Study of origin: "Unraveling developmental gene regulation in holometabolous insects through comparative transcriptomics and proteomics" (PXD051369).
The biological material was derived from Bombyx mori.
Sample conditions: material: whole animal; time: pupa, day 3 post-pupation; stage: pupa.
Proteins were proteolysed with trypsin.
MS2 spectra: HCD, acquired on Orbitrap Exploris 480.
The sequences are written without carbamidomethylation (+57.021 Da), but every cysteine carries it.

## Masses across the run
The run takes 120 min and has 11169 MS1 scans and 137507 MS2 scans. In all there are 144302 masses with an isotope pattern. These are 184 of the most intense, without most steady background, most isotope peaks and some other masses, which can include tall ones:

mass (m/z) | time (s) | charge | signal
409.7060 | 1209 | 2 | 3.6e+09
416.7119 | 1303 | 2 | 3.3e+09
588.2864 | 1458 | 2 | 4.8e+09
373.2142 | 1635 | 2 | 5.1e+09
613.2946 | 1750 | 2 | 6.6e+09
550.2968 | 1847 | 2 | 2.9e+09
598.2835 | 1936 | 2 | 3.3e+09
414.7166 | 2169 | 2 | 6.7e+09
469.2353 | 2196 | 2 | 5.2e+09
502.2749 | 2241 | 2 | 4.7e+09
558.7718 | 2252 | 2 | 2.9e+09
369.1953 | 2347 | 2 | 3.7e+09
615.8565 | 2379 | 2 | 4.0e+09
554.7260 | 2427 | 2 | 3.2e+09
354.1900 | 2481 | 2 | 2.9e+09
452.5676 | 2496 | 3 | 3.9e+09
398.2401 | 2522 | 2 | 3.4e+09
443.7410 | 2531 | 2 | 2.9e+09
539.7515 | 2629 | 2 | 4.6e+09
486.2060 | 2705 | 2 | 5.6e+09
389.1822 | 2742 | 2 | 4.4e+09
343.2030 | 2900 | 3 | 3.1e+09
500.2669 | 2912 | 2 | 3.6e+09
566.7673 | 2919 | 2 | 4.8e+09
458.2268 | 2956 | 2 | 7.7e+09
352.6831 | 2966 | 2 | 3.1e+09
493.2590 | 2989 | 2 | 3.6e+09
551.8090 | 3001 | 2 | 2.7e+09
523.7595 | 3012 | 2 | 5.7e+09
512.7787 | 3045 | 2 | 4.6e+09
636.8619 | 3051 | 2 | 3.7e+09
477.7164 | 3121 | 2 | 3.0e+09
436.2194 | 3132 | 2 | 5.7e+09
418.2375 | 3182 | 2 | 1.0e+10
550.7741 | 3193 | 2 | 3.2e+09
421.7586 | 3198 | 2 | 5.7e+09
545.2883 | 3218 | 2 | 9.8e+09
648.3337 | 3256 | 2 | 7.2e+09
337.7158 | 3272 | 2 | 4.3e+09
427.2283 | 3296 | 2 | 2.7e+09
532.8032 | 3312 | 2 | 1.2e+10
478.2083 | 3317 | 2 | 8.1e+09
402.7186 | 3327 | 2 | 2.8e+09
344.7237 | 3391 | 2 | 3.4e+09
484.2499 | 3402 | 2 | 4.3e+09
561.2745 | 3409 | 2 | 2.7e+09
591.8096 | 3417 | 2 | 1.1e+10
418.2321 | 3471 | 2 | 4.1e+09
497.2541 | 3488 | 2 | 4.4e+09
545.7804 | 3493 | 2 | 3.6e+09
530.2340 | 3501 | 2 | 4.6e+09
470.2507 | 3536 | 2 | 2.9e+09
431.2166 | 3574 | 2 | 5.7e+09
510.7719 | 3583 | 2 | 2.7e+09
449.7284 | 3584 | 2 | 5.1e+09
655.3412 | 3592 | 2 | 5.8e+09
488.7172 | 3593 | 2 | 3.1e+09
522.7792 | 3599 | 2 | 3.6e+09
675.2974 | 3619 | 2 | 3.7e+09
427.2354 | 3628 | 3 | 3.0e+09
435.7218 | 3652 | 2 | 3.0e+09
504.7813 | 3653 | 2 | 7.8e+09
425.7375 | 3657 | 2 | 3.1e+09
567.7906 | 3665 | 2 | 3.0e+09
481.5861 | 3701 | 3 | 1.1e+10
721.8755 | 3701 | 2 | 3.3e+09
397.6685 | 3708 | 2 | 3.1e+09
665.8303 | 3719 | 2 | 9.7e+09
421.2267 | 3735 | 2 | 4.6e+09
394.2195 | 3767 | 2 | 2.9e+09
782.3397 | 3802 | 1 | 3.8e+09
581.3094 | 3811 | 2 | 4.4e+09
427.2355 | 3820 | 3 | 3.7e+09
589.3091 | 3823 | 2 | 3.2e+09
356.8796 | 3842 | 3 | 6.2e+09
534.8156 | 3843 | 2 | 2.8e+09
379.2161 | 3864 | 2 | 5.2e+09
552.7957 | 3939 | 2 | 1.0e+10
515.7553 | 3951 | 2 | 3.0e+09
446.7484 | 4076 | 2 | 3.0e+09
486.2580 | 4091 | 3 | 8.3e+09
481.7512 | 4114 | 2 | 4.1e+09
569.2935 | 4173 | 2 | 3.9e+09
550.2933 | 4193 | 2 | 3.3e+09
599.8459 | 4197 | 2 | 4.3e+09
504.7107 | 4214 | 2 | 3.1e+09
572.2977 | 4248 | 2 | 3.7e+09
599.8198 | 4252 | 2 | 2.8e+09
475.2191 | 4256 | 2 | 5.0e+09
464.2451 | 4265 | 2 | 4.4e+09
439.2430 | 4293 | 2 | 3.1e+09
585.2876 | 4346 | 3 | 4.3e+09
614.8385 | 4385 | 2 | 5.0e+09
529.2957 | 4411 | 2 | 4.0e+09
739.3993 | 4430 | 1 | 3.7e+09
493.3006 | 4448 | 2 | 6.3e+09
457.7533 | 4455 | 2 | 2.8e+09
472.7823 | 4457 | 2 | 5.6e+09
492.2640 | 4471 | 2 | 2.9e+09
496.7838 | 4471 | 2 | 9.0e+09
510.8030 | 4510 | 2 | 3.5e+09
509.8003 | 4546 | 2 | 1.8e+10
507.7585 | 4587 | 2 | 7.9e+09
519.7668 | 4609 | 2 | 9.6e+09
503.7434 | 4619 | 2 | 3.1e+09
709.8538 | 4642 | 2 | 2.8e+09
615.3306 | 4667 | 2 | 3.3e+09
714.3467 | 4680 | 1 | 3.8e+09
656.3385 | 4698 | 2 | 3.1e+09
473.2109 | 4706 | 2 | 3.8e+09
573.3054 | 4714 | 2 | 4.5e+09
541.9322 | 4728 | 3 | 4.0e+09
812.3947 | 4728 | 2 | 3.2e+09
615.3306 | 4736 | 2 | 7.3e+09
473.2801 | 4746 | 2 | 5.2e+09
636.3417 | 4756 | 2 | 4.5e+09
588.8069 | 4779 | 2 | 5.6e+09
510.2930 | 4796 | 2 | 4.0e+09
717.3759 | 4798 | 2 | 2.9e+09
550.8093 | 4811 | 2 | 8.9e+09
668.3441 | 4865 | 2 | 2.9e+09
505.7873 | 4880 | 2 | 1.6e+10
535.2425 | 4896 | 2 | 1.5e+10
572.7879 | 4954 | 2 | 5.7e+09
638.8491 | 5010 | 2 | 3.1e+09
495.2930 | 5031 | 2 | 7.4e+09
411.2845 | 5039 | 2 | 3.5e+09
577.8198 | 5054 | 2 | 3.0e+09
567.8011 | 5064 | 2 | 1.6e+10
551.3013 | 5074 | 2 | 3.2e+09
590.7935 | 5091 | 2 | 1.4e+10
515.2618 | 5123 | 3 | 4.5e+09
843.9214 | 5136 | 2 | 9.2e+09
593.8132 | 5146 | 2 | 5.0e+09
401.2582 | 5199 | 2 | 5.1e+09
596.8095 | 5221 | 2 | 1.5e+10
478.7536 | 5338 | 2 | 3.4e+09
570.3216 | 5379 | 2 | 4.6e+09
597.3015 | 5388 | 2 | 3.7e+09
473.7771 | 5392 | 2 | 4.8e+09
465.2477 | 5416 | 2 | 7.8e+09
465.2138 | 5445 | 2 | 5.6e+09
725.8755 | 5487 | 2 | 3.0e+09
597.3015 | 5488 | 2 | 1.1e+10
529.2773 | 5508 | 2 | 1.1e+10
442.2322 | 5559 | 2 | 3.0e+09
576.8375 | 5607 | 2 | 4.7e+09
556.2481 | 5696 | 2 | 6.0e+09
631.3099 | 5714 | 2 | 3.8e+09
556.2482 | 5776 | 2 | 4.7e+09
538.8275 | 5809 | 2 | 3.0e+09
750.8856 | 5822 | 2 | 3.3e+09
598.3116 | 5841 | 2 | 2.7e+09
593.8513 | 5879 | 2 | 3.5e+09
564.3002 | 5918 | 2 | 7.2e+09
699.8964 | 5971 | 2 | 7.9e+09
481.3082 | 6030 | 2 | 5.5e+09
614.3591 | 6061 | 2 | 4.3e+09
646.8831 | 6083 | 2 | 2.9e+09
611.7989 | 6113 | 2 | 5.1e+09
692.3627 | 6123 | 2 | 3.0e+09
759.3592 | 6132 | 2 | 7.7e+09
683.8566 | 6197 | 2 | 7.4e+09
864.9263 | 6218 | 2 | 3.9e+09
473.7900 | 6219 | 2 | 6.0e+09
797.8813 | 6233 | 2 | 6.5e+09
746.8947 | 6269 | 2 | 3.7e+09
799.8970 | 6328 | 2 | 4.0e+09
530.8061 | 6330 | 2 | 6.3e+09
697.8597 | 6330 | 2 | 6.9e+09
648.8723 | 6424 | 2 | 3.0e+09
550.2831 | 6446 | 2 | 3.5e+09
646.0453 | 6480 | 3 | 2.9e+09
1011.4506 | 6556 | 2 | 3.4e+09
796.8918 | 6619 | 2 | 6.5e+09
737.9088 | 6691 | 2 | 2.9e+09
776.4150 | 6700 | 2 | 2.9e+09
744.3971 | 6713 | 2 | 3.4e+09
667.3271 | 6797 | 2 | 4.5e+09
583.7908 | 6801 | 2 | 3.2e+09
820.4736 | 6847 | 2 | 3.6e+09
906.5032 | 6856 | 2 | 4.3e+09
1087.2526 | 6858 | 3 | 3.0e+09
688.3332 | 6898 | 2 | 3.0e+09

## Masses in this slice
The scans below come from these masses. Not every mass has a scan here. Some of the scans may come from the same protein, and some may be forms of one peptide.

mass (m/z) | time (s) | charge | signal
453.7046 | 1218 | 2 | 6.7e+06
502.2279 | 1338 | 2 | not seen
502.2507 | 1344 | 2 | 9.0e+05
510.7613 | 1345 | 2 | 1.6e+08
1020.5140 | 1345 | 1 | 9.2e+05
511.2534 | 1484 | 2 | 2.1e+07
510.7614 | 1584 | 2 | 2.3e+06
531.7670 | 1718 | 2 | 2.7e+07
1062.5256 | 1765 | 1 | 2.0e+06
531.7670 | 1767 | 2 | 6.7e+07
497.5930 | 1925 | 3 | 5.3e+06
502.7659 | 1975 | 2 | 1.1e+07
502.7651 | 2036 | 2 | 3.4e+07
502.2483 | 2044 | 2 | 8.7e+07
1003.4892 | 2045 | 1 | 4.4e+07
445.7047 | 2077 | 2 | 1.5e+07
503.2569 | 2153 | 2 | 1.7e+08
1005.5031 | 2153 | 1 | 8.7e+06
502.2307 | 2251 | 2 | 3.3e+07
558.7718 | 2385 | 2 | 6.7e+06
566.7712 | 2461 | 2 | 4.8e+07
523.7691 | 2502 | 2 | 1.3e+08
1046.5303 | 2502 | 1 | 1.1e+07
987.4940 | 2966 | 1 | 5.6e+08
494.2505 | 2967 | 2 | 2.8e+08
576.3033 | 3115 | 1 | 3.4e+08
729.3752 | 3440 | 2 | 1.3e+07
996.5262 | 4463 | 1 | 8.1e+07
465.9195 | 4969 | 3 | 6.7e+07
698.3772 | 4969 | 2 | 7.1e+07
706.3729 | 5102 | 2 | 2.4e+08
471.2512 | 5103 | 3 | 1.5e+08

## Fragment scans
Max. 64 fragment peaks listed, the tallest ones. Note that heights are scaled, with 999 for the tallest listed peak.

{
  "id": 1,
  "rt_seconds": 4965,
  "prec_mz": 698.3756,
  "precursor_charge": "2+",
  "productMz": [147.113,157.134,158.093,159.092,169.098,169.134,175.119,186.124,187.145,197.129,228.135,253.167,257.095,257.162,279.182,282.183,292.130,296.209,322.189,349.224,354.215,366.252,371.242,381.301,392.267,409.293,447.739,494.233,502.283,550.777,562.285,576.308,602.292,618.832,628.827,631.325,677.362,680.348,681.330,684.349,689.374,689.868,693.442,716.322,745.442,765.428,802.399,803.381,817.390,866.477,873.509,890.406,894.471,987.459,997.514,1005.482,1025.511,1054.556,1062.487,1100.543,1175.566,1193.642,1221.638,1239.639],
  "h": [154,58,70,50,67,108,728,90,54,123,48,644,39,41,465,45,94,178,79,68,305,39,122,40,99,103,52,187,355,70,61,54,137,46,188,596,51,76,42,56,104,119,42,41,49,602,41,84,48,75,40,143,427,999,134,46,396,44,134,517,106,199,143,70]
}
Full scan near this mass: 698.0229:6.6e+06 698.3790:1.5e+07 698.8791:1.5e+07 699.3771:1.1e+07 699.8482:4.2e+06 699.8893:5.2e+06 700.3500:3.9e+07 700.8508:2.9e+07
Peak labels:
175.12: y1
371.24: y3
502.28: y4
631.33: y5
803.38: y7
890.41: y8
987.46: y9
494.23: y9^2
1100.54: y10
550.78: y10^2
628.83: y11^2
296.21: b2
409.29: b3
765.43: b7
894.47: b8
447.74: b8^2
1025.51: b9
1221.64: b11
158.09: y1-NH3
257.16: y2-NH3
354.22: y3-NH3
279.18: b2-NH3
392.27: b3-NH3
381.30: a3
866.48: a8
997.51: a9
1193.64: a11
689.37: p-H2O^2
689.87: p-NH3^2
169.13: internal PV-CO
197.13: internal PV
Proposed sequence: [+26.0157]-IRLPSGDEMPVR, very likely, 85% or something else, long shot, 15%

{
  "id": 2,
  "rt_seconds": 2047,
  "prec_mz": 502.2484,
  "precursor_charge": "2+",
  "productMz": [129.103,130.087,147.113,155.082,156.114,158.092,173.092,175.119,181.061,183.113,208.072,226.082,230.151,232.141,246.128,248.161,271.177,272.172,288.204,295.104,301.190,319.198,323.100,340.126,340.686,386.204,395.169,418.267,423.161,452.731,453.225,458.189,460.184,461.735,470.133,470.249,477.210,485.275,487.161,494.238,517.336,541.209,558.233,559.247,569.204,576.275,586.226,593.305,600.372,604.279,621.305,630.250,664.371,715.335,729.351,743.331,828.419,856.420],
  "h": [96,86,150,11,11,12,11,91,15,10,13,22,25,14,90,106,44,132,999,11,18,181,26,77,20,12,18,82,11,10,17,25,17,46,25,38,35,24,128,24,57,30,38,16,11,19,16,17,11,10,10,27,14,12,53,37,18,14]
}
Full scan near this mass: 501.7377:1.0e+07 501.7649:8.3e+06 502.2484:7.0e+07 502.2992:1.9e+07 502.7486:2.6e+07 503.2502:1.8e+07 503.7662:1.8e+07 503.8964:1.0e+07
Peak labels:
147.11: y1
248.16: y2
319.20: y3
418.27: y4
517.34: y5
664.37: y6
226.08: b2
340.13: b3
487.16: b4
586.23: b5
129.10: y1-H2O
130.09: y1-NH3
230.15: y2-H2O
301.19: y3-H2O
600.37: y6-CH4SO
208.07: b2-H2O
323.10: b3-NH3
423.16: b4-CH4SO
470.13: b4-NH3
569.20: b5-NH3
621.31: b6-CH4SO
558.23: a5
470.25: p-CH4SO^2
Proposed sequence: [-17.0265]-QNNM[+15.9949]VVATK, near certain, 99%

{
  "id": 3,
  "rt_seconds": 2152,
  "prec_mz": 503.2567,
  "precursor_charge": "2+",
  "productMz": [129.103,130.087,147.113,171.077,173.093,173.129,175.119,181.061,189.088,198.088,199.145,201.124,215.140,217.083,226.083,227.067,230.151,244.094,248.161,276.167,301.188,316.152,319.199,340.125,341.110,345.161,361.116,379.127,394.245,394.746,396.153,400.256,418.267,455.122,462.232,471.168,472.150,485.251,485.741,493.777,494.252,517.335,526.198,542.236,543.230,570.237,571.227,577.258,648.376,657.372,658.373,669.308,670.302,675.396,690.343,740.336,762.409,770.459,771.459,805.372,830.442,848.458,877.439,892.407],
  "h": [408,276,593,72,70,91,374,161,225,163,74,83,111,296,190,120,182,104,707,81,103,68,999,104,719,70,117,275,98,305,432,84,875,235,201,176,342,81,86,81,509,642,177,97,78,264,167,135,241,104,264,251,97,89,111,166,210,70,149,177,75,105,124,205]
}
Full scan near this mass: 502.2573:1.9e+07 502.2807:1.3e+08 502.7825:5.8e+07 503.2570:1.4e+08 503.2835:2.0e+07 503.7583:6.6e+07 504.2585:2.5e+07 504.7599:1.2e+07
Relative to scan 2, the neutral mass is about 2.02 Da heavier. The peaks in common include that scan's y1, y2, y3, y4 and y5.
Peak labels:
147.11: y1
248.16: y2
319.20: y3
418.27: y4
517.34: y5
648.38: y6
877.44: y8
244.09: b2
129.10: y1-H2O
130.09: y1-NH3
230.15: y2-H2O
301.19: y3-H2O
400.26: y4-H2O
201.12: y4-NH3^2
226.08: b2-H2O
227.07: b2-NH3
340.13: b3-H2O
341.11: b3-NH3
471.17: b4-H2O
472.15: b4-NH3
570.24: b5-H2O
669.31: b6-H2O
740.34: b7-H2O
494.25: p-H2O^2
173.09: internal AT
199.15: internal VV
345.16: internal NMV
361.12: internal N[+0.9840]NM
Proposed sequence: QN[+0.9840]NMVVATK, near certain, 99%

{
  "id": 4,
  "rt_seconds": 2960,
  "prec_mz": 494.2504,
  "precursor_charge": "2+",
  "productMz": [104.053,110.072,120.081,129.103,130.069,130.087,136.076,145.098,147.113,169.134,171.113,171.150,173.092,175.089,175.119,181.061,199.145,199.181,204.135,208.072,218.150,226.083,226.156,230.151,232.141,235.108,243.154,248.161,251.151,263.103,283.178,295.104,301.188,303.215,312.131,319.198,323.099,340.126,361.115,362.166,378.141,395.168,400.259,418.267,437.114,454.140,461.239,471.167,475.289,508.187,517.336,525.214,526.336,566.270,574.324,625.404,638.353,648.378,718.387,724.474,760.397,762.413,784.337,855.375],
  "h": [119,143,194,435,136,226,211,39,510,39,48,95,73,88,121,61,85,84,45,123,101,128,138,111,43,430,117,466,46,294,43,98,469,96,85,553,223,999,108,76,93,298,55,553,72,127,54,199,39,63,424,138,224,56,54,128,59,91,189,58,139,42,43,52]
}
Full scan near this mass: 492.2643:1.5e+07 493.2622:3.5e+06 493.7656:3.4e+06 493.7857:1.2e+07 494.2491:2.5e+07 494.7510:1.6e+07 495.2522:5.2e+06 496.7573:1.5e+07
Compared with scan 2, the neutral mass is about 16.00 Da lighter. Recurring here: scan 2's b2, b3, y1, y2, y3, y4 and y5. Moved by the same mass: that scan's b4 to 471.17, y6 to 648.38.
Peak labels:
147.11: y1
248.16: y2
319.20: y3
418.27: y4
517.34: y5
648.38: y6
762.41: y7
226.08: b2
340.13: b3
471.17: b4
129.10: y1-H2O
130.09: y1-NH3
230.15: y2-H2O
301.19: y3-H2O
400.26: y4-H2O
208.07: b2-H2O
323.10: b3-NH3
454.14: b4-NH3
312.13: a3
145.10: internal AT-CO
171.11: internal VA
171.15: internal VV-CO
173.09: internal AT
199.15: internal VV
104.05: immonium M
Proposed sequence: [-17.0265]-QNNMVVATK, near certain, 99%

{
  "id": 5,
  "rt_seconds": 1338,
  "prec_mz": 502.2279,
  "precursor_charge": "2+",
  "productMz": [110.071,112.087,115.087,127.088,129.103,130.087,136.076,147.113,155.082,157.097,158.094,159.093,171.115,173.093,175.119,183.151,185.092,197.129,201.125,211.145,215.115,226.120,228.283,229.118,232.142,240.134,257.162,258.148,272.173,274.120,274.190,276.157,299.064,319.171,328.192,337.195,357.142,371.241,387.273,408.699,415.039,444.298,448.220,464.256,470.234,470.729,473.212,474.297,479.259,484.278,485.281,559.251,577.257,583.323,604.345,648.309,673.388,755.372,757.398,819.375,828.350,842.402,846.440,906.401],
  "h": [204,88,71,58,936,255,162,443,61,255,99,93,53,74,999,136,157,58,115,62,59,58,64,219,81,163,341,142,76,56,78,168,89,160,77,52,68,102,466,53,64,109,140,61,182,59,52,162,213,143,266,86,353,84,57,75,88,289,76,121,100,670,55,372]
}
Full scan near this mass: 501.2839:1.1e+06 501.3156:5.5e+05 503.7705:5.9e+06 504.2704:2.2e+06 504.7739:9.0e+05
Peak labels:
175.12: y1
274.19: y2
371.24: y3
819.38: y7
906.40: y8
185.09: b2
357.14: b4
158.09: y1-NH3
257.16: y2-NH3
583.32: y5-CH4SO
755.37: y7-CH4SO
842.40: y8-CH4SO
157.10: a2
470.23: p-CH4SO^2
112.09: immonium R-NH3
Proposed sequence: PSGDEM[+15.9949]PVR, near certain, 99%

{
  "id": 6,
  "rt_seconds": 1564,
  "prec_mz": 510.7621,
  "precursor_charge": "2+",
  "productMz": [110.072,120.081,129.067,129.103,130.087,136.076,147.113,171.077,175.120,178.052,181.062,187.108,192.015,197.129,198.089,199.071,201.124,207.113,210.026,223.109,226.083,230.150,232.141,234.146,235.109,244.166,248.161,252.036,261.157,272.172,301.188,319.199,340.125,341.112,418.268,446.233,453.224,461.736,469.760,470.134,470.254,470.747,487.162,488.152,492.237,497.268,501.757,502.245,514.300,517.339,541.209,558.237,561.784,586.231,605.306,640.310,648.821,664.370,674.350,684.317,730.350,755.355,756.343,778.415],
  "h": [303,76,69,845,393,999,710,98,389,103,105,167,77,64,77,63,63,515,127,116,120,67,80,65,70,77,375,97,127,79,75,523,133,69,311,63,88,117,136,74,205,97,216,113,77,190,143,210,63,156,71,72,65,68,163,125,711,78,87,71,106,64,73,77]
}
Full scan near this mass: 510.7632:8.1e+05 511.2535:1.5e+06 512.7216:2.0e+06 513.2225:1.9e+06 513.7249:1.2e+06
Relative to scan 2, the neutral mass is about 17.03 Da heavier. The peaks in common include scan 2's y1, y2, y3, y4, y5 and y6.
Peak labels:
147.11: y1
248.16: y2
319.20: y3
418.27: y4
517.34: y5
664.37: y6
778.42: y7
129.10: y1-H2O
130.09: y1-NH3
230.15: y2-H2O
301.19: y3-H2O
201.12: y4-NH3^2
226.08: b2-NH3
340.13: b3-NH3
487.16: b4-NH3
586.23: b5-NH3
684.32: b6-H2O
755.36: b7-H2O
756.34: b7-NH3
501.76: p-H2O^2
502.25: p-NH3^2
Proposed sequence: QNNM[+15.9949]VVATK, near certain, 99%

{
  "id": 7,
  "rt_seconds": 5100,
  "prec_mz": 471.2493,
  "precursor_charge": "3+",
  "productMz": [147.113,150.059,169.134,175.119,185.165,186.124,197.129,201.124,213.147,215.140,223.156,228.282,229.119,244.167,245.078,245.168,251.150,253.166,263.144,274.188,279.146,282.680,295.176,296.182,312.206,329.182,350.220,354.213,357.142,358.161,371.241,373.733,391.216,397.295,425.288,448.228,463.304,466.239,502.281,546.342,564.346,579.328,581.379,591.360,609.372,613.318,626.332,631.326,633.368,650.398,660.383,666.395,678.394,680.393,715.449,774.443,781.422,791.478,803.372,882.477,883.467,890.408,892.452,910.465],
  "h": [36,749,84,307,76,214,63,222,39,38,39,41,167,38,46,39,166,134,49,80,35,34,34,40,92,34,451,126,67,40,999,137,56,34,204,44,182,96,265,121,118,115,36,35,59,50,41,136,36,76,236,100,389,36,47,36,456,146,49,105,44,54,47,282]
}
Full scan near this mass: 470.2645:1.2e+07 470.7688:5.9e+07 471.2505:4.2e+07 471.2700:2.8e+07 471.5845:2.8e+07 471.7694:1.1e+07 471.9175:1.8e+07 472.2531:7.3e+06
Compared with scan 1, the neutral mass is about 15.99 Da heavier. Recurring here: scan 1's y1, y3, y4, y5, y7 and y8. Shifted by that mass: scan 1's b2 to 312.21, b3 to 425.29, b7 to 781.42, b8 to 910.47.
Peak labels:
175.12: y1
274.19: y2
371.24: y3
186.12: y3^2
502.28: y4
631.33: y5
803.37: y7
890.41: y8
312.21: b2
425.29: b3
213.15: b3^2
609.37: b5
666.40: b6
781.42: b7
391.22: b7^2
910.47: b8
354.21: y3-NH3
613.32: y5-H2O
295.18: b2-NH3
591.36: b5-H2O
296.18: b5-H2O^2
892.45: b8-H2O
397.30: a3
581.38: a5
169.13: internal PV-CO
197.13: internal PV
245.08: internal DE
357.14: internal PSGD
Proposed sequence: [+42.0106]-IRLPSGDEMPVR, very likely, 85% or something else, long shot, 15%

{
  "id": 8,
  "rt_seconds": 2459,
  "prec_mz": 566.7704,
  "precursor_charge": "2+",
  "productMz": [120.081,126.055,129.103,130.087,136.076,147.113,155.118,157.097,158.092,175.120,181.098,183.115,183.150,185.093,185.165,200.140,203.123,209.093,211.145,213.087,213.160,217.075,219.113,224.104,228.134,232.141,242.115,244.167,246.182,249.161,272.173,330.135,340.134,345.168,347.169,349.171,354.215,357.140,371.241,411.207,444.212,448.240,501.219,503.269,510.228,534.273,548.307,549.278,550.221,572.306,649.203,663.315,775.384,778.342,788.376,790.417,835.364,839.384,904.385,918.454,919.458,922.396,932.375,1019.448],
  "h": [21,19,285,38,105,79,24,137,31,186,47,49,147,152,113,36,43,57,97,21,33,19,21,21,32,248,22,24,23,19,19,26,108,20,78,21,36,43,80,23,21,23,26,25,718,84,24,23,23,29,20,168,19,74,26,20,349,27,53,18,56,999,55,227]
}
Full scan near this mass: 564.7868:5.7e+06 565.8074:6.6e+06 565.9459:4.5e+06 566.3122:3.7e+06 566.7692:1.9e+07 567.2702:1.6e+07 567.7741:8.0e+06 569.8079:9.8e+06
Peak labels:
175.12: y1
371.24: y3
534.27: y4
663.32: y5
778.34: y6
835.36: y7
922.40: y8
1019.45: y9
510.23: y9^2
211.15: b2
158.09: y1-NH3
354.22: y3-NH3
904.39: y8-H2O
501.22: y9-H2O^2
183.15: a2
157.10: internal PS-CO
185.09: internal PS
224.10: internal PSG-H2O
242.12: internal PSG
357.14: internal PSGD
Proposed sequence: LPSGDEM[+31.9898]PVR, very likely, 90%

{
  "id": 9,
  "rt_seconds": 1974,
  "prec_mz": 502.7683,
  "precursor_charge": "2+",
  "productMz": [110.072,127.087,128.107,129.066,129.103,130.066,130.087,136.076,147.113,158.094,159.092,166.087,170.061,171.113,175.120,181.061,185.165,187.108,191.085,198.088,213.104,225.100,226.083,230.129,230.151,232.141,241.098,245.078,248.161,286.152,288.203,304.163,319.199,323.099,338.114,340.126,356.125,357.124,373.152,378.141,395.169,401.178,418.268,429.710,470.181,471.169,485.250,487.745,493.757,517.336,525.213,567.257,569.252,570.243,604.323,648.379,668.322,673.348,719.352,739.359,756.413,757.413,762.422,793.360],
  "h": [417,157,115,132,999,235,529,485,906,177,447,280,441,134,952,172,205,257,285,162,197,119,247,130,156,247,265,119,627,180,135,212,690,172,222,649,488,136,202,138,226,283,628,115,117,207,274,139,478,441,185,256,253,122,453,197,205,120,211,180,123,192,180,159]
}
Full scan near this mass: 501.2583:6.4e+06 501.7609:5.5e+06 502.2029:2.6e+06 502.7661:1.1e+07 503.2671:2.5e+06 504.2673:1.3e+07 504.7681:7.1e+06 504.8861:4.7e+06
Against scan 3, the neutral mass is about 0.98 Da lighter. Shared peaks include scan 3's y1, y2, y3, y4, y5 and y6.
Peak labels:
147.11: y1
248.16: y2
319.20: y3
418.27: y4
517.34: y5
648.38: y6
762.42: y7
129.10: y1-H2O
130.09: y1-NH3
230.15: y2-H2O
225.10: b2-H2O
226.08: b2-NH3
340.13: b3-NH3
470.18: b4-H2O
471.17: b4-NH3
569.25: b5-H2O
668.32: b6-H2O
739.36: b7-H2O
493.76: p-H2O^2
Proposed sequence: QNNMVVATK, very likely, 90%

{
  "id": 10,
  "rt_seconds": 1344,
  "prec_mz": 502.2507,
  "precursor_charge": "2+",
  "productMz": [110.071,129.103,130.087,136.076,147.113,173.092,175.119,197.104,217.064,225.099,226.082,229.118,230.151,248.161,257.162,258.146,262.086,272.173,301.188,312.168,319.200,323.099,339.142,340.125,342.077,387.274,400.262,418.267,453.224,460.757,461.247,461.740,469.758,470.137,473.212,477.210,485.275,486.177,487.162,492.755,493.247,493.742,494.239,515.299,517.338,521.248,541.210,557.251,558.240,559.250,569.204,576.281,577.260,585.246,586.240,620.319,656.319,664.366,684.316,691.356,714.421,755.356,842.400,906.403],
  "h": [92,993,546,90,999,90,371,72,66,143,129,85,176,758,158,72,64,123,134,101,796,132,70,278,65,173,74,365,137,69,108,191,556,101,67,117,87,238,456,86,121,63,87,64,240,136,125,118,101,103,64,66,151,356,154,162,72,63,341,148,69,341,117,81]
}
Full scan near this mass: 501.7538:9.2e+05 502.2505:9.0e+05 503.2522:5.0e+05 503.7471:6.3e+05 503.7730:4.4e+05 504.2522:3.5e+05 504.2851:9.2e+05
The same precursor as scan 2, but 12 min earlier. Shared peaks include that scan's b4, b5, y1, y2, y3, y4, y5 and y6.
Peak labels:
147.11: y1
248.16: y2
319.20: y3
418.27: y4
517.34: y5
664.37: y6
226.08: b2
340.13: b3
487.16: b4
586.24: b5
129.10: y1-H2O
130.09: y1-NH3
230.15: y2-H2O
301.19: y3-H2O
400.26: y4-H2O
714.42: y7-CH4SO
323.10: b3-NH3
470.14: b4-NH3
569.20: b5-NH3
558.24: a5
493.25: p-H2O^2
493.74: p-NH3^2
173.09: internal AT
262.09: internal NM[+15.9949]
Proposed sequence: [-17.0265]-QNNM[+15.9949]VVATK, near certain, 99%

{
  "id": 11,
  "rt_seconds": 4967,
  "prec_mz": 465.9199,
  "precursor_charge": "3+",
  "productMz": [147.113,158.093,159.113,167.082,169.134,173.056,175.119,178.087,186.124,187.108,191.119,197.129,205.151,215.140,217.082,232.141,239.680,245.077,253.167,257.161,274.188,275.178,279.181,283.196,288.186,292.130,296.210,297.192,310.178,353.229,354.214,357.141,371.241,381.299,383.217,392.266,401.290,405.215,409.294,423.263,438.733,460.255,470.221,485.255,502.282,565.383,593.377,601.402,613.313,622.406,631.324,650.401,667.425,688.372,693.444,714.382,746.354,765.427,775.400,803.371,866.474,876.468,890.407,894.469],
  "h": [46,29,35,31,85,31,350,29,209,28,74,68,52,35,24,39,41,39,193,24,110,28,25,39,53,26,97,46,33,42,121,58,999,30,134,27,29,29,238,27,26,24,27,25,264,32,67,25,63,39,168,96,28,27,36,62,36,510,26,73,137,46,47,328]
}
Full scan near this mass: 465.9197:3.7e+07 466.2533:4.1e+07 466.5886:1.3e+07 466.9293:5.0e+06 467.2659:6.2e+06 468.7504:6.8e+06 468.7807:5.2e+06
Same neutral mass as scan 1, at another charge and at about the same time. Recurring here: that scan's b7, b8, y1, y3, y4, y5, y7 and y8.
Peak labels:
175.12: y1
274.19: y2
371.24: y3
186.12: y3^2
502.28: y4
631.32: y5
746.35: y6
803.37: y7
890.41: y8
296.21: b2
409.29: b3
205.15: b3^2
593.38: b5
297.19: b5^2
650.40: b6
765.43: b7
383.22: b7^2
894.47: b8
158.09: y1-NH3
257.16: y2-NH3
353.23: y3-H2O
354.21: y3-NH3
485.26: y4-NH3
613.31: y5-H2O
279.18: b2-NH3
392.27: b3-NH3
288.19: b5-H2O^2
438.73: b8-H2O^2
381.30: a3
565.38: a5
622.41: a6
866.47: a8
169.13: internal PV-CO
173.06: internal GD
197.13: internal PV
217.08: internal DE-CO
245.08: internal DE
357.14: internal PSGD
Proposed sequence: [+26.0157]-IRLPSGDEMPVR, very likely, 90%

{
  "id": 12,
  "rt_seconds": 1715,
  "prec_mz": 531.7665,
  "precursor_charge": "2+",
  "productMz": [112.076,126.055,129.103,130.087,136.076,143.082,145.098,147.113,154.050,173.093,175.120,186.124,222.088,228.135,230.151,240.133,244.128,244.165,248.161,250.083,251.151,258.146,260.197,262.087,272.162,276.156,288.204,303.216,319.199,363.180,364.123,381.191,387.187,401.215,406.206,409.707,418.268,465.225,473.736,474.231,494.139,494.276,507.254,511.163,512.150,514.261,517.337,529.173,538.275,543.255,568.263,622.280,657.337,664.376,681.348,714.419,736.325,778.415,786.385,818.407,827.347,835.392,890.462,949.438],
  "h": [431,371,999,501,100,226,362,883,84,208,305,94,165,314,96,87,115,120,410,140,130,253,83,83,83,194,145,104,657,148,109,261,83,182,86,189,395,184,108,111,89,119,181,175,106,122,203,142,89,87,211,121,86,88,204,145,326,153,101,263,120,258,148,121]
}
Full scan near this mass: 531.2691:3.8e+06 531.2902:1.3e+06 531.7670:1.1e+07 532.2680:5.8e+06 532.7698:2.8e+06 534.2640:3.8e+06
Against scan 6, this peptide measures about 42.01 Da heavier. The peaks in common include scan 6's y1, y2, y3, y4, y5, y6 and y7.
Peak labels:
147.11: y1
248.16: y2
319.20: y3
418.27: y4
517.34: y5
664.38: y6
778.42: y7
129.10: y1-H2O
130.09: y1-NH3
230.15: y2-H2O
714.42: y7-CH4SO
529.17: b4-NH3
143.08: a1
272.16: internal VAT
Proposed sequence: [+42.0106]-QNNM[+15.9949]VVATK, very likely, 85% or something else, long shot, 15%

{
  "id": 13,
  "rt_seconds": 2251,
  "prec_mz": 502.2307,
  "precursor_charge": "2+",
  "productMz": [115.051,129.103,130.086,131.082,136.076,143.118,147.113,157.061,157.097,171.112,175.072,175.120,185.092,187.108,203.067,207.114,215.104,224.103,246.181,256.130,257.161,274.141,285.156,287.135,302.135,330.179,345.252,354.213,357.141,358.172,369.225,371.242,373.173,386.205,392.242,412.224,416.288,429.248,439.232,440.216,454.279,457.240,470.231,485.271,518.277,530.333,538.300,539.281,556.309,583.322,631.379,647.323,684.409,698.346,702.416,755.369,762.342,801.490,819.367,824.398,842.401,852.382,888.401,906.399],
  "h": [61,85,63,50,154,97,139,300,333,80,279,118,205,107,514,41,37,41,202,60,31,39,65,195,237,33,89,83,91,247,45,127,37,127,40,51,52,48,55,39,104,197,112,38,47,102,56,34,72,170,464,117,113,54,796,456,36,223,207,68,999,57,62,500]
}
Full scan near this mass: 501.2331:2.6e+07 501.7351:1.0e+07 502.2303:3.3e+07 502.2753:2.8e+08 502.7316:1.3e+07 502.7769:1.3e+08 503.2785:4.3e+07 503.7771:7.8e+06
Same precursor as scan 5, but 15 min later. The peaks in common include that scan's b2, b4, y1, y3, y7 and y8.
Peak labels:
175.12: y1
371.24: y3
518.28: y4
647.32: y5
762.34: y6
819.37: y7
906.40: y8
185.09: b2
357.14: b4
257.16: y2-NH3
354.21: y3-NH3
454.28: y4-CH4SO
583.32: y5-CH4SO
698.35: y6-CH4SO
755.37: y7-CH4SO
842.40: y8-CH4SO
224.10: b3-H2O
157.10: a2
470.23: p-CH4SO^2
Proposed sequence: PSGDEM[+15.9949]PVR, near certain, 99%

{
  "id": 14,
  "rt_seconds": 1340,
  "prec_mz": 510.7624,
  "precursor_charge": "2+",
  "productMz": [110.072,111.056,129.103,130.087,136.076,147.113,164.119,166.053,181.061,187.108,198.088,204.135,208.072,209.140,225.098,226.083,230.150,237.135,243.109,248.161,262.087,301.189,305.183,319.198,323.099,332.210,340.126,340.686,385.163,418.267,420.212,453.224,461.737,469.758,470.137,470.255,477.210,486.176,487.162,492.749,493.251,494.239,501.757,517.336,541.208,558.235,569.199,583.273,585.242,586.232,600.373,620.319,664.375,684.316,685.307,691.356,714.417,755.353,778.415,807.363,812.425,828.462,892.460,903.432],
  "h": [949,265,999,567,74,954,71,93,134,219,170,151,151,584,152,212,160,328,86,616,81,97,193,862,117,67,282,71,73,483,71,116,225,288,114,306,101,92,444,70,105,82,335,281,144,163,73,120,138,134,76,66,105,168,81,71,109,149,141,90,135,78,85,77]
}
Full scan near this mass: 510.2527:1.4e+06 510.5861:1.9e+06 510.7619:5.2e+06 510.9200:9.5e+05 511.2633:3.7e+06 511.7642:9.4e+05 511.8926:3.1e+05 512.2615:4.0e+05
Same precursor as scan 6, but 4 min earlier. Recurring here: scan 6's y1, y2, y3, y4, y5, y6 and y7.
Peak labels:
147.11: y1
248.16: y2
319.20: y3
418.27: y4
517.34: y5
664.38: y6
778.42: y7
892.46: y8
243.11: b2
129.10: y1-H2O
130.09: y1-NH3
230.15: y2-H2O
301.19: y3-H2O
600.37: y6-CH4SO
714.42: y7-CH4SO
828.46: y8-CH4SO
225.10: b2-H2O
226.08: b2-NH3
340.13: b3-NH3
486.18: b4-H2O
487.16: b4-NH3
585.24: b5-H2O
586.23: b5-NH3
684.32: b6-H2O
755.35: b7-H2O
501.76: p-H2O^2
262.09: internal NM[+15.9949]
Proposed sequence: QNNM[+15.9949]VVATK, near certain, 99%
Likely also present: HVLDKESHYDTGK [z=3] - y2 204.14, b2 237.14, y3 305.18, y4 420.21, y5 583.27, y7 807.36

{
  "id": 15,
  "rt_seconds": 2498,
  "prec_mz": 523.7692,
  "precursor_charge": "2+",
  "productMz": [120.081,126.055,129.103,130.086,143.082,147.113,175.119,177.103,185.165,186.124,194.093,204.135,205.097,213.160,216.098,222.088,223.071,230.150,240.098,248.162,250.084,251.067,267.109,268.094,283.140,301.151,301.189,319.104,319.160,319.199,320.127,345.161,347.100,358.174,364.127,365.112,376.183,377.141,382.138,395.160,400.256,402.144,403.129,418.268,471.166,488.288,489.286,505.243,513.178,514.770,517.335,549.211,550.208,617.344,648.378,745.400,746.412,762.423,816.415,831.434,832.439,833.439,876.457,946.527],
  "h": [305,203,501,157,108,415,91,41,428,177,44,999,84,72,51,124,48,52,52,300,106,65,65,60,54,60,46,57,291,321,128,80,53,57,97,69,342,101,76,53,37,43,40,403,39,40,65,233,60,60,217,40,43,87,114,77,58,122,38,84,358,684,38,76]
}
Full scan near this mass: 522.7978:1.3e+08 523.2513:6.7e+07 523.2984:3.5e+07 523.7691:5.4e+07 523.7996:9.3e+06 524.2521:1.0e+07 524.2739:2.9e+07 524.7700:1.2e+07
Relative to scan 12, the neutral mass is about 15.99 Da lighter. Shared peaks include that scan's y1, y2, y3, y4 and y5. Moved by the same mass: scan 12's y6 to 648.38, y7 to 762.42.
Peak labels:
147.11: y1
248.16: y2
319.20: y3
418.27: y4
517.34: y5
648.38: y6
762.42: y7
876.46: y8
129.10: y1-H2O
130.09: y1-NH3
230.15: y2-H2O
301.19: y3-H2O
400.26: y4-H2O
745.40: y7-NH3
267.11: b2-H2O
268.09: b2-NH3
382.14: b3-NH3
513.18: b4-NH3
143.08: a1
514.77: p-H2O^2
345.16: internal NMV
Proposed sequence: [+42.0106]-QNNMVVATK, very likely, 85% or something else, long shot, 15%

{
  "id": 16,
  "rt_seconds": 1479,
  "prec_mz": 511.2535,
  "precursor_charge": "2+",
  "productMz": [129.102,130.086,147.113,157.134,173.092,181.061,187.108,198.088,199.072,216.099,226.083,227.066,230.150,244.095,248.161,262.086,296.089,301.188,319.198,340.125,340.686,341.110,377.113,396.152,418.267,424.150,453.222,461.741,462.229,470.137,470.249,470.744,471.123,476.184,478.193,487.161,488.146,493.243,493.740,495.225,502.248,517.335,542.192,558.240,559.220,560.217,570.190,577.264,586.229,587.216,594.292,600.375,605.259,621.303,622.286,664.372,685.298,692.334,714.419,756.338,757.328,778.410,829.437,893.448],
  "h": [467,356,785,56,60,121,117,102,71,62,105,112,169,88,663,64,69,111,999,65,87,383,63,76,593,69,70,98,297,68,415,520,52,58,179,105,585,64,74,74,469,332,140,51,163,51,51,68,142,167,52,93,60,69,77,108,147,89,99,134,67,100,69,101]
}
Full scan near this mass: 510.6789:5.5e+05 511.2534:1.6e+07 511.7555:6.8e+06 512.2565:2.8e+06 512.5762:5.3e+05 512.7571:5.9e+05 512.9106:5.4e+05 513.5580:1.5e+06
Compared with scan 14, this peptide measures about 0.98 Da heavier. Recurring here: that scan's y1, y2, y3, y4, y5, y6 and y7. Shifted by that mass: scan 14's b2 to 244.10, y8 to 893.45.
Peak labels:
147.11: y1
248.16: y2
319.20: y3
418.27: y4
517.34: y5
664.37: y6
778.41: y7
893.45: y8
244.10: b2
129.10: y1-H2O
130.09: y1-NH3
230.15: y2-H2O
301.19: y3-H2O
600.38: y6-CH4SO
714.42: y7-CH4SO
829.44: y8-CH4SO
226.08: b2-H2O
227.07: b2-NH3
340.13: b3-H2O
341.11: b3-NH3
487.16: b4-H2O
488.15: b4-NH3
586.23: b5-H2O
587.22: b5-NH3
685.30: b6-H2O
756.34: b7-H2O
216.10: a2
502.25: p-H2O^2
173.09: internal AT
262.09: internal NM[+15.9949]
377.11: internal N[+0.9840]NM[+15.9949]
476.18: internal N[+0.9840]NM[+15.9949]V
Proposed sequence: QN[+0.9840]NM[+15.9949]VVATK, near certain, 99%

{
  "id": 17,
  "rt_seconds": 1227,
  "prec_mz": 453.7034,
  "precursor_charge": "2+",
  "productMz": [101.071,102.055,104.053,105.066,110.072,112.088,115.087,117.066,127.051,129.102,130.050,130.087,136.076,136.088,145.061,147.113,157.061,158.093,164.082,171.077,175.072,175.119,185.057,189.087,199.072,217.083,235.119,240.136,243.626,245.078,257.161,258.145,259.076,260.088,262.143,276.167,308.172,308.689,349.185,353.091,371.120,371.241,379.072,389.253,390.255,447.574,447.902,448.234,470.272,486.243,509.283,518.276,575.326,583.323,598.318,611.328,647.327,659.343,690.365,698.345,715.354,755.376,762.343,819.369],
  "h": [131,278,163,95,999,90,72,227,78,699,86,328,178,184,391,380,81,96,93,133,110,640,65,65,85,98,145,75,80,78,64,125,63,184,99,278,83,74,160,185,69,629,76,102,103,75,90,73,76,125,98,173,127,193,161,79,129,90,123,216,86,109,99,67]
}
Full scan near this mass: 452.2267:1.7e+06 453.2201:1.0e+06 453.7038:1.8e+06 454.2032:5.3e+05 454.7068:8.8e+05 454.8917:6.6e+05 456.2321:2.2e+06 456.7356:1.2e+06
Against scan 5, the neutral mass is about 97.05 Da lighter. Shared peaks include that scan's y1, y3 and y7. Moved by the same mass: scan 5's b4 to 260.09 (b3 here).
Peak labels:
175.12: y1
371.24: y3
518.28: y4
762.34: y6
819.37: y7
145.06: b2
260.09: b3
158.09: y1-NH3
257.16: y2-NH3
583.32: y5-CH4SO
698.35: y6-CH4SO
127.05: b2-H2O
371.12: b4-H2O
117.07: a2
102.06: immonium E
104.05: immonium M
112.09: immonium R-NH3
Proposed sequence: SGDEM[+15.9949]PVR, near certain, 99%

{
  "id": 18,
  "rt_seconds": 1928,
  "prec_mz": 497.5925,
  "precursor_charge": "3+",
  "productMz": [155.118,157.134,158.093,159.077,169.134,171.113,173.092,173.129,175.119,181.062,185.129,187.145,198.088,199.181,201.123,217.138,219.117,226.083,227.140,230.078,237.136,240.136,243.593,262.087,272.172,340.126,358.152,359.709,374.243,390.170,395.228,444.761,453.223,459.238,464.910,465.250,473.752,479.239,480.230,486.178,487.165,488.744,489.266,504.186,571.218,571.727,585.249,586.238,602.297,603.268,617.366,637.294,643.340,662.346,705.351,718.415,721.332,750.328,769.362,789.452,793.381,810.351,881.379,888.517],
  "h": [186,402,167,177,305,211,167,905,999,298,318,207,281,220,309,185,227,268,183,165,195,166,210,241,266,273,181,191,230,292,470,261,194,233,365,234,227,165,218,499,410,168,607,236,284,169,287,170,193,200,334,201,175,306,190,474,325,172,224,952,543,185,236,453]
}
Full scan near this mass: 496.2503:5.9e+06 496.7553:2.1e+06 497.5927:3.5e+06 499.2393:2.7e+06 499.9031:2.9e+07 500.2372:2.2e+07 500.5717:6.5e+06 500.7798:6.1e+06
Compared with scan 14, this peptide measures about 470.25 Da heavier. Shifted by that mass: scan 14's y1 to 617.37 (y5 here), y2 to 718.42 (y6 here), y3 to 789.45 (y7 here), y4 to 888.52 (y8 here).
Peak labels:
374.24: y3
489.27: y4
617.37: y5
718.42: y6
359.71: y6^2
789.45: y7
395.23: y7^2
888.52: y8
444.76: y8^2
504.19: b4
226.08: b2-NH3
340.13: b3-NH3
486.18: b4-H2O
487.17: b4-NH3
585.25: b5-H2O
586.24: b5-NH3
Proposed sequence: QNNM[+15.9949]VVATKDNLK, near certain, 99%

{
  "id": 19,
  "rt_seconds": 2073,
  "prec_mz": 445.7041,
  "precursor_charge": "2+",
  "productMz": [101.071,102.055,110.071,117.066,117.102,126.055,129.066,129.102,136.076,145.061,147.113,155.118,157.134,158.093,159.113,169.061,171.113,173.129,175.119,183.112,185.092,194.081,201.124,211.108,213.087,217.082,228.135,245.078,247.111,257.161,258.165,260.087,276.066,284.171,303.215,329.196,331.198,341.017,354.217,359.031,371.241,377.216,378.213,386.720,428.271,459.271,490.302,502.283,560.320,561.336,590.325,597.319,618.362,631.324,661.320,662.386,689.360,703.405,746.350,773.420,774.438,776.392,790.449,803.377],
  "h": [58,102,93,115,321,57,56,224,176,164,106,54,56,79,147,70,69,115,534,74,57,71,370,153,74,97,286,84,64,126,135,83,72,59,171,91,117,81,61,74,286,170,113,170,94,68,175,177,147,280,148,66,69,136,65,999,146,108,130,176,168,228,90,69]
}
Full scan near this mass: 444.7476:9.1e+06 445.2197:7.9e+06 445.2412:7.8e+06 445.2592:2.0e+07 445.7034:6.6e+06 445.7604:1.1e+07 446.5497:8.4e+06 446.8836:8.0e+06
Against scan 17, the neutral mass is about 16.00 Da lighter. The peaks in common include that scan's b2, b3, y1 and y3. Moved by the same mass: scan 17's y4 to 502.28, y6 to 746.35, y7 to 803.38.
Peak labels:
175.12: y1
371.24: y3
502.28: y4
631.32: y5
746.35: y6
803.38: y7
145.06: b2
260.09: b3
158.09: y1-NH3
257.16: y2-NH3
354.22: y3-NH3
117.07: a2
102.06: immonium E
Proposed sequence: SGDEMPVR, near certain, 99%

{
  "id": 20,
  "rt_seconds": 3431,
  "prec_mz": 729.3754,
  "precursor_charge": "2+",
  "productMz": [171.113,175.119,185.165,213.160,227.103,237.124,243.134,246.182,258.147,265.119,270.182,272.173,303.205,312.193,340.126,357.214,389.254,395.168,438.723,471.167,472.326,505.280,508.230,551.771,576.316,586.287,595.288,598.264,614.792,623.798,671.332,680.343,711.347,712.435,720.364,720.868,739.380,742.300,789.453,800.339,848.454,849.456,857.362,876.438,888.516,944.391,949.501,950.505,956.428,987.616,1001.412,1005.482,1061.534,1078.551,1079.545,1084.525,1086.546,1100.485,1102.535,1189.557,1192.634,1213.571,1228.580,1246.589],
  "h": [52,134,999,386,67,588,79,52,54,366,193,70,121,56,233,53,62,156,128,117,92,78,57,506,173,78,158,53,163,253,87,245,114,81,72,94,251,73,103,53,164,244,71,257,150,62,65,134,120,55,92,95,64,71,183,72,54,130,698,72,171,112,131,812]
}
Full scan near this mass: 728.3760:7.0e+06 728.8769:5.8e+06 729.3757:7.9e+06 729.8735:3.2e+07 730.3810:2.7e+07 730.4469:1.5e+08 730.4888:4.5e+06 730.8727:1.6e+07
Relative to scan 4, the neutral mass is about 470.25 Da heavier. Shared peaks include that scan's b3 and b4. Moved by the same mass: scan 4's y3 to 789.45 (y7 here), y4 to 888.52 (y8 here).
Peak labels:
789.45: y7
888.52: y8
340.13: b3
471.17: b4
357.21: y3-NH3
720.36: p-H2O^2
720.87: p-NH3^2
Proposed sequence: [-17.0265]-QNNMVVATKDNLK, very likely, 90%

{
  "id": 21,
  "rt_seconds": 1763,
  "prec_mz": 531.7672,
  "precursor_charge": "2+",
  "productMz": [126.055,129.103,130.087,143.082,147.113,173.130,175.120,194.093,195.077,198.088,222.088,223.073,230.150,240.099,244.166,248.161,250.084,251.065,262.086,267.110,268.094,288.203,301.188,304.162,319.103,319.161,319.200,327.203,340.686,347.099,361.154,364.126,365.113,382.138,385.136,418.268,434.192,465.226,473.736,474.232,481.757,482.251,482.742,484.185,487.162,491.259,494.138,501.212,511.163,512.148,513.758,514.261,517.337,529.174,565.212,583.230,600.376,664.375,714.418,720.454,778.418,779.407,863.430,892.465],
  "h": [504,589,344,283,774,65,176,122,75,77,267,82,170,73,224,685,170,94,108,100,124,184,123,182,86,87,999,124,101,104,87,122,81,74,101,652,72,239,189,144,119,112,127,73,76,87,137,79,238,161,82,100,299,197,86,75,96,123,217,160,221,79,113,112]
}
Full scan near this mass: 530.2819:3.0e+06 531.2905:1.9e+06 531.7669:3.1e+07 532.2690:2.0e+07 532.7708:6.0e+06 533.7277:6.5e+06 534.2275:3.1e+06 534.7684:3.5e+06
Same precursor as scan 12. Shared peaks include scan 12's y1, y2, y3, y4, y5, y6 and y7.
Peak labels:
147.11: y1
248.16: y2
319.20: y3
418.27: y4
517.34: y5
664.38: y6
778.42: y7
892.47: y8
129.10: y1-H2O
130.09: y1-NH3
230.15: y2-H2O
301.19: y3-H2O
600.38: y6-CH4SO
714.42: y7-CH4SO
267.11: b2-H2O
268.09: b2-NH3
382.14: b3-NH3
529.17: b4-NH3
143.08: a1
262.09: internal NM[+15.9949]
361.15: internal NM[+15.9949]V
Proposed sequence: [+42.0106]-QNNM[+15.9949]VVATK, very likely, 85% or something else, long shot, 15%

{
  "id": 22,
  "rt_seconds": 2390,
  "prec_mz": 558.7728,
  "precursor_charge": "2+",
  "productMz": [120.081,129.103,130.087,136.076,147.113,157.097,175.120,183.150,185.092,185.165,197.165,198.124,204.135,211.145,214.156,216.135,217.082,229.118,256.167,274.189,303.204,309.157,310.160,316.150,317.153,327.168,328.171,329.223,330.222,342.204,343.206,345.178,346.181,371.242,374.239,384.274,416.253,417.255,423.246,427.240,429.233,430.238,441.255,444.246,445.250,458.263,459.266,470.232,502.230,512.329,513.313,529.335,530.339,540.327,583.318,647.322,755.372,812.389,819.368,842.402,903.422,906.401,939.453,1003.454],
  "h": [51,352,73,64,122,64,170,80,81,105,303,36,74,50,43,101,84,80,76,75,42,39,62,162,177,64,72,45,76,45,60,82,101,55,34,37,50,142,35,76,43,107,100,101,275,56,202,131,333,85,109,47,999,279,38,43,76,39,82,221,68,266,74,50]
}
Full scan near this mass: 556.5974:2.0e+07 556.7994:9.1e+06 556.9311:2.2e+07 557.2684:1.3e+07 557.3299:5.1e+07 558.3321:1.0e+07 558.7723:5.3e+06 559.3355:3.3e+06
Relative to scan 13, this peptide measures about 113.08 Da heavier. Shared peaks include that scan's y1, y3, y5, y7 and y8. Moved by the same mass: scan 13's b4 to 470.23 (b5 here).
Peak labels:
175.12: y1
274.19: y2
371.24: y3
647.32: y5
819.37: y7
906.40: y8
1003.45: y9
502.23: y9^2
211.15: b2
470.23: b5
583.32: y5-CH4SO
755.37: y7-CH4SO
842.40: y8-CH4SO
939.45: y9-CH4SO
183.15: a2
Proposed sequence: LPSGDEM[+15.9949]PVR, near certain, 99%

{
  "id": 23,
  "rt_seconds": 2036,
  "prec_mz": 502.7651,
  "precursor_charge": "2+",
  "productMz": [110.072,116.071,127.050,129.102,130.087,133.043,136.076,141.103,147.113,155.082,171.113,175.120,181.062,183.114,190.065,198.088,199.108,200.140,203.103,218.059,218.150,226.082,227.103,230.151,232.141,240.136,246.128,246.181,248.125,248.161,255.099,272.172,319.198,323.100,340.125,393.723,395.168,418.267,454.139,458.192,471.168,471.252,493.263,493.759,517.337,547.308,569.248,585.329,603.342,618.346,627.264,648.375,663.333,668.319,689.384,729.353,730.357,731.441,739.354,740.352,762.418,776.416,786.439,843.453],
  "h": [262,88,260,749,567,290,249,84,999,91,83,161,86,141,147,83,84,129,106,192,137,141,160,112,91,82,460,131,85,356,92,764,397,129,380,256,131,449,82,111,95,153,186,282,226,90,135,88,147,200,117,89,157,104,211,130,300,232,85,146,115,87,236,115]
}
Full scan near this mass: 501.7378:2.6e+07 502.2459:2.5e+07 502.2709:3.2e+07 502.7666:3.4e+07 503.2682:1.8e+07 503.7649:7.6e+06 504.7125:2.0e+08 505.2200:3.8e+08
The same precursor as scan 9. Shared peaks include scan 9's y1, y2, y3, y4, y5, y6 and y7.
Peak labels:
147.11: y1
248.16: y2
319.20: y3
418.27: y4
517.34: y5
648.38: y6
762.42: y7
129.10: y1-H2O
130.09: y1-NH3
230.15: y2-H2O
226.08: b2-NH3
340.13: b3-NH3
471.17: b4-NH3
569.25: b5-H2O
668.32: b6-H2O
739.35: b7-H2O
493.76: p-H2O^2
Proposed sequence: QNNMVVATK, near certain, 99%

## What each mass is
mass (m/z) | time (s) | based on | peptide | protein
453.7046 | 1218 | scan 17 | SGDEM[+15.9949]PVR | SP1
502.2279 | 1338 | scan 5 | PSGDEM[+15.9949]PVR | SP1
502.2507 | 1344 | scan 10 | [-17.0265]-QNNM[+15.9949]VVATK | SP1
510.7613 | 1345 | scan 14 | QNNM[+15.9949]VVATK | SP1
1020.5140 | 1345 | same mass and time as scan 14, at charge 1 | QNNM[+15.9949]VVATK | SP1
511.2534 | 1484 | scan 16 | QN[+0.9840]NM[+15.9949]VVATK | SP1
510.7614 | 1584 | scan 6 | QNNM[+15.9949]VVATK | SP1
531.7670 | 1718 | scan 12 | [+42.0106]-QNNM[+15.9949]VVATK | SP1
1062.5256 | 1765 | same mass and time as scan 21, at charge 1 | [+42.0106]-QNNM[+15.9949]VVATK | SP1
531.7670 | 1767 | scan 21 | [+42.0106]-QNNM[+15.9949]VVATK | SP1
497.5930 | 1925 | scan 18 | QNNM[+15.9949]VVATKDNLK | SP1
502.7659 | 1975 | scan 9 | QNNMVVATK | SP1
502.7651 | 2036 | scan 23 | QNNMVVATK | SP1
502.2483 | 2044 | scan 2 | [-17.0265]-QNNM[+15.9949]VVATK | SP1
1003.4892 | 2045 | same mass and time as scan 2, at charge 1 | [-17.0265]-QNNM[+15.9949]VVATK | SP1
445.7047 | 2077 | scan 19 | SGDEMPVR | SP1
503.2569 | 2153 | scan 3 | QN[+0.9840]NMVVATK | SP1
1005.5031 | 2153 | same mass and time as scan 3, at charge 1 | QN[+0.9840]NMVVATK | SP1
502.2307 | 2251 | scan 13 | PSGDEM[+15.9949]PVR | SP1
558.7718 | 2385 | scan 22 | LPSGDEM[+15.9949]PVR | SP1
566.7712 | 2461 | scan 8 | LPSGDEM[+31.9898]PVR | SP1
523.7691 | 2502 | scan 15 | [+42.0106]-QNNMVVATK | SP1
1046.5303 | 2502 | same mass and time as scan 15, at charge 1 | [+42.0106]-QNNMVVATK | SP1
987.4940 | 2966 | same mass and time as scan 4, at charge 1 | [-17.0265]-QNNMVVATK | SP1
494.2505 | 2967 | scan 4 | [-17.0265]-QNNMVVATK | SP1
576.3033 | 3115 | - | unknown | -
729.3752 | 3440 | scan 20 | [-17.0265]-QNNMVVATKDNLK | SP1
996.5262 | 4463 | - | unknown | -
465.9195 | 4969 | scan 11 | [+26.0157]-IRLPSGDEMPVR | SP1
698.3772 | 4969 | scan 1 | [+26.0157]-IRLPSGDEMPVR | SP1
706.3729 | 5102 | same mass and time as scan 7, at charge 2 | [+42.0106]-IRLPSGDEMPVR | SP1
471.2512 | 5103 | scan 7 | [+42.0106]-IRLPSGDEMPVR | SP1

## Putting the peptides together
- Scans 1, 2, 3, 4, 5, 6, 7, 8, 9, 10, 11, 12, 13, 14, 15, 16, 17, 18, 19, 20, 21, 22 and 23: 6 peptides of Sex-specific storage-protein 1 (SP1, P09179). These scans cover residues 308-332 of its 747 residues.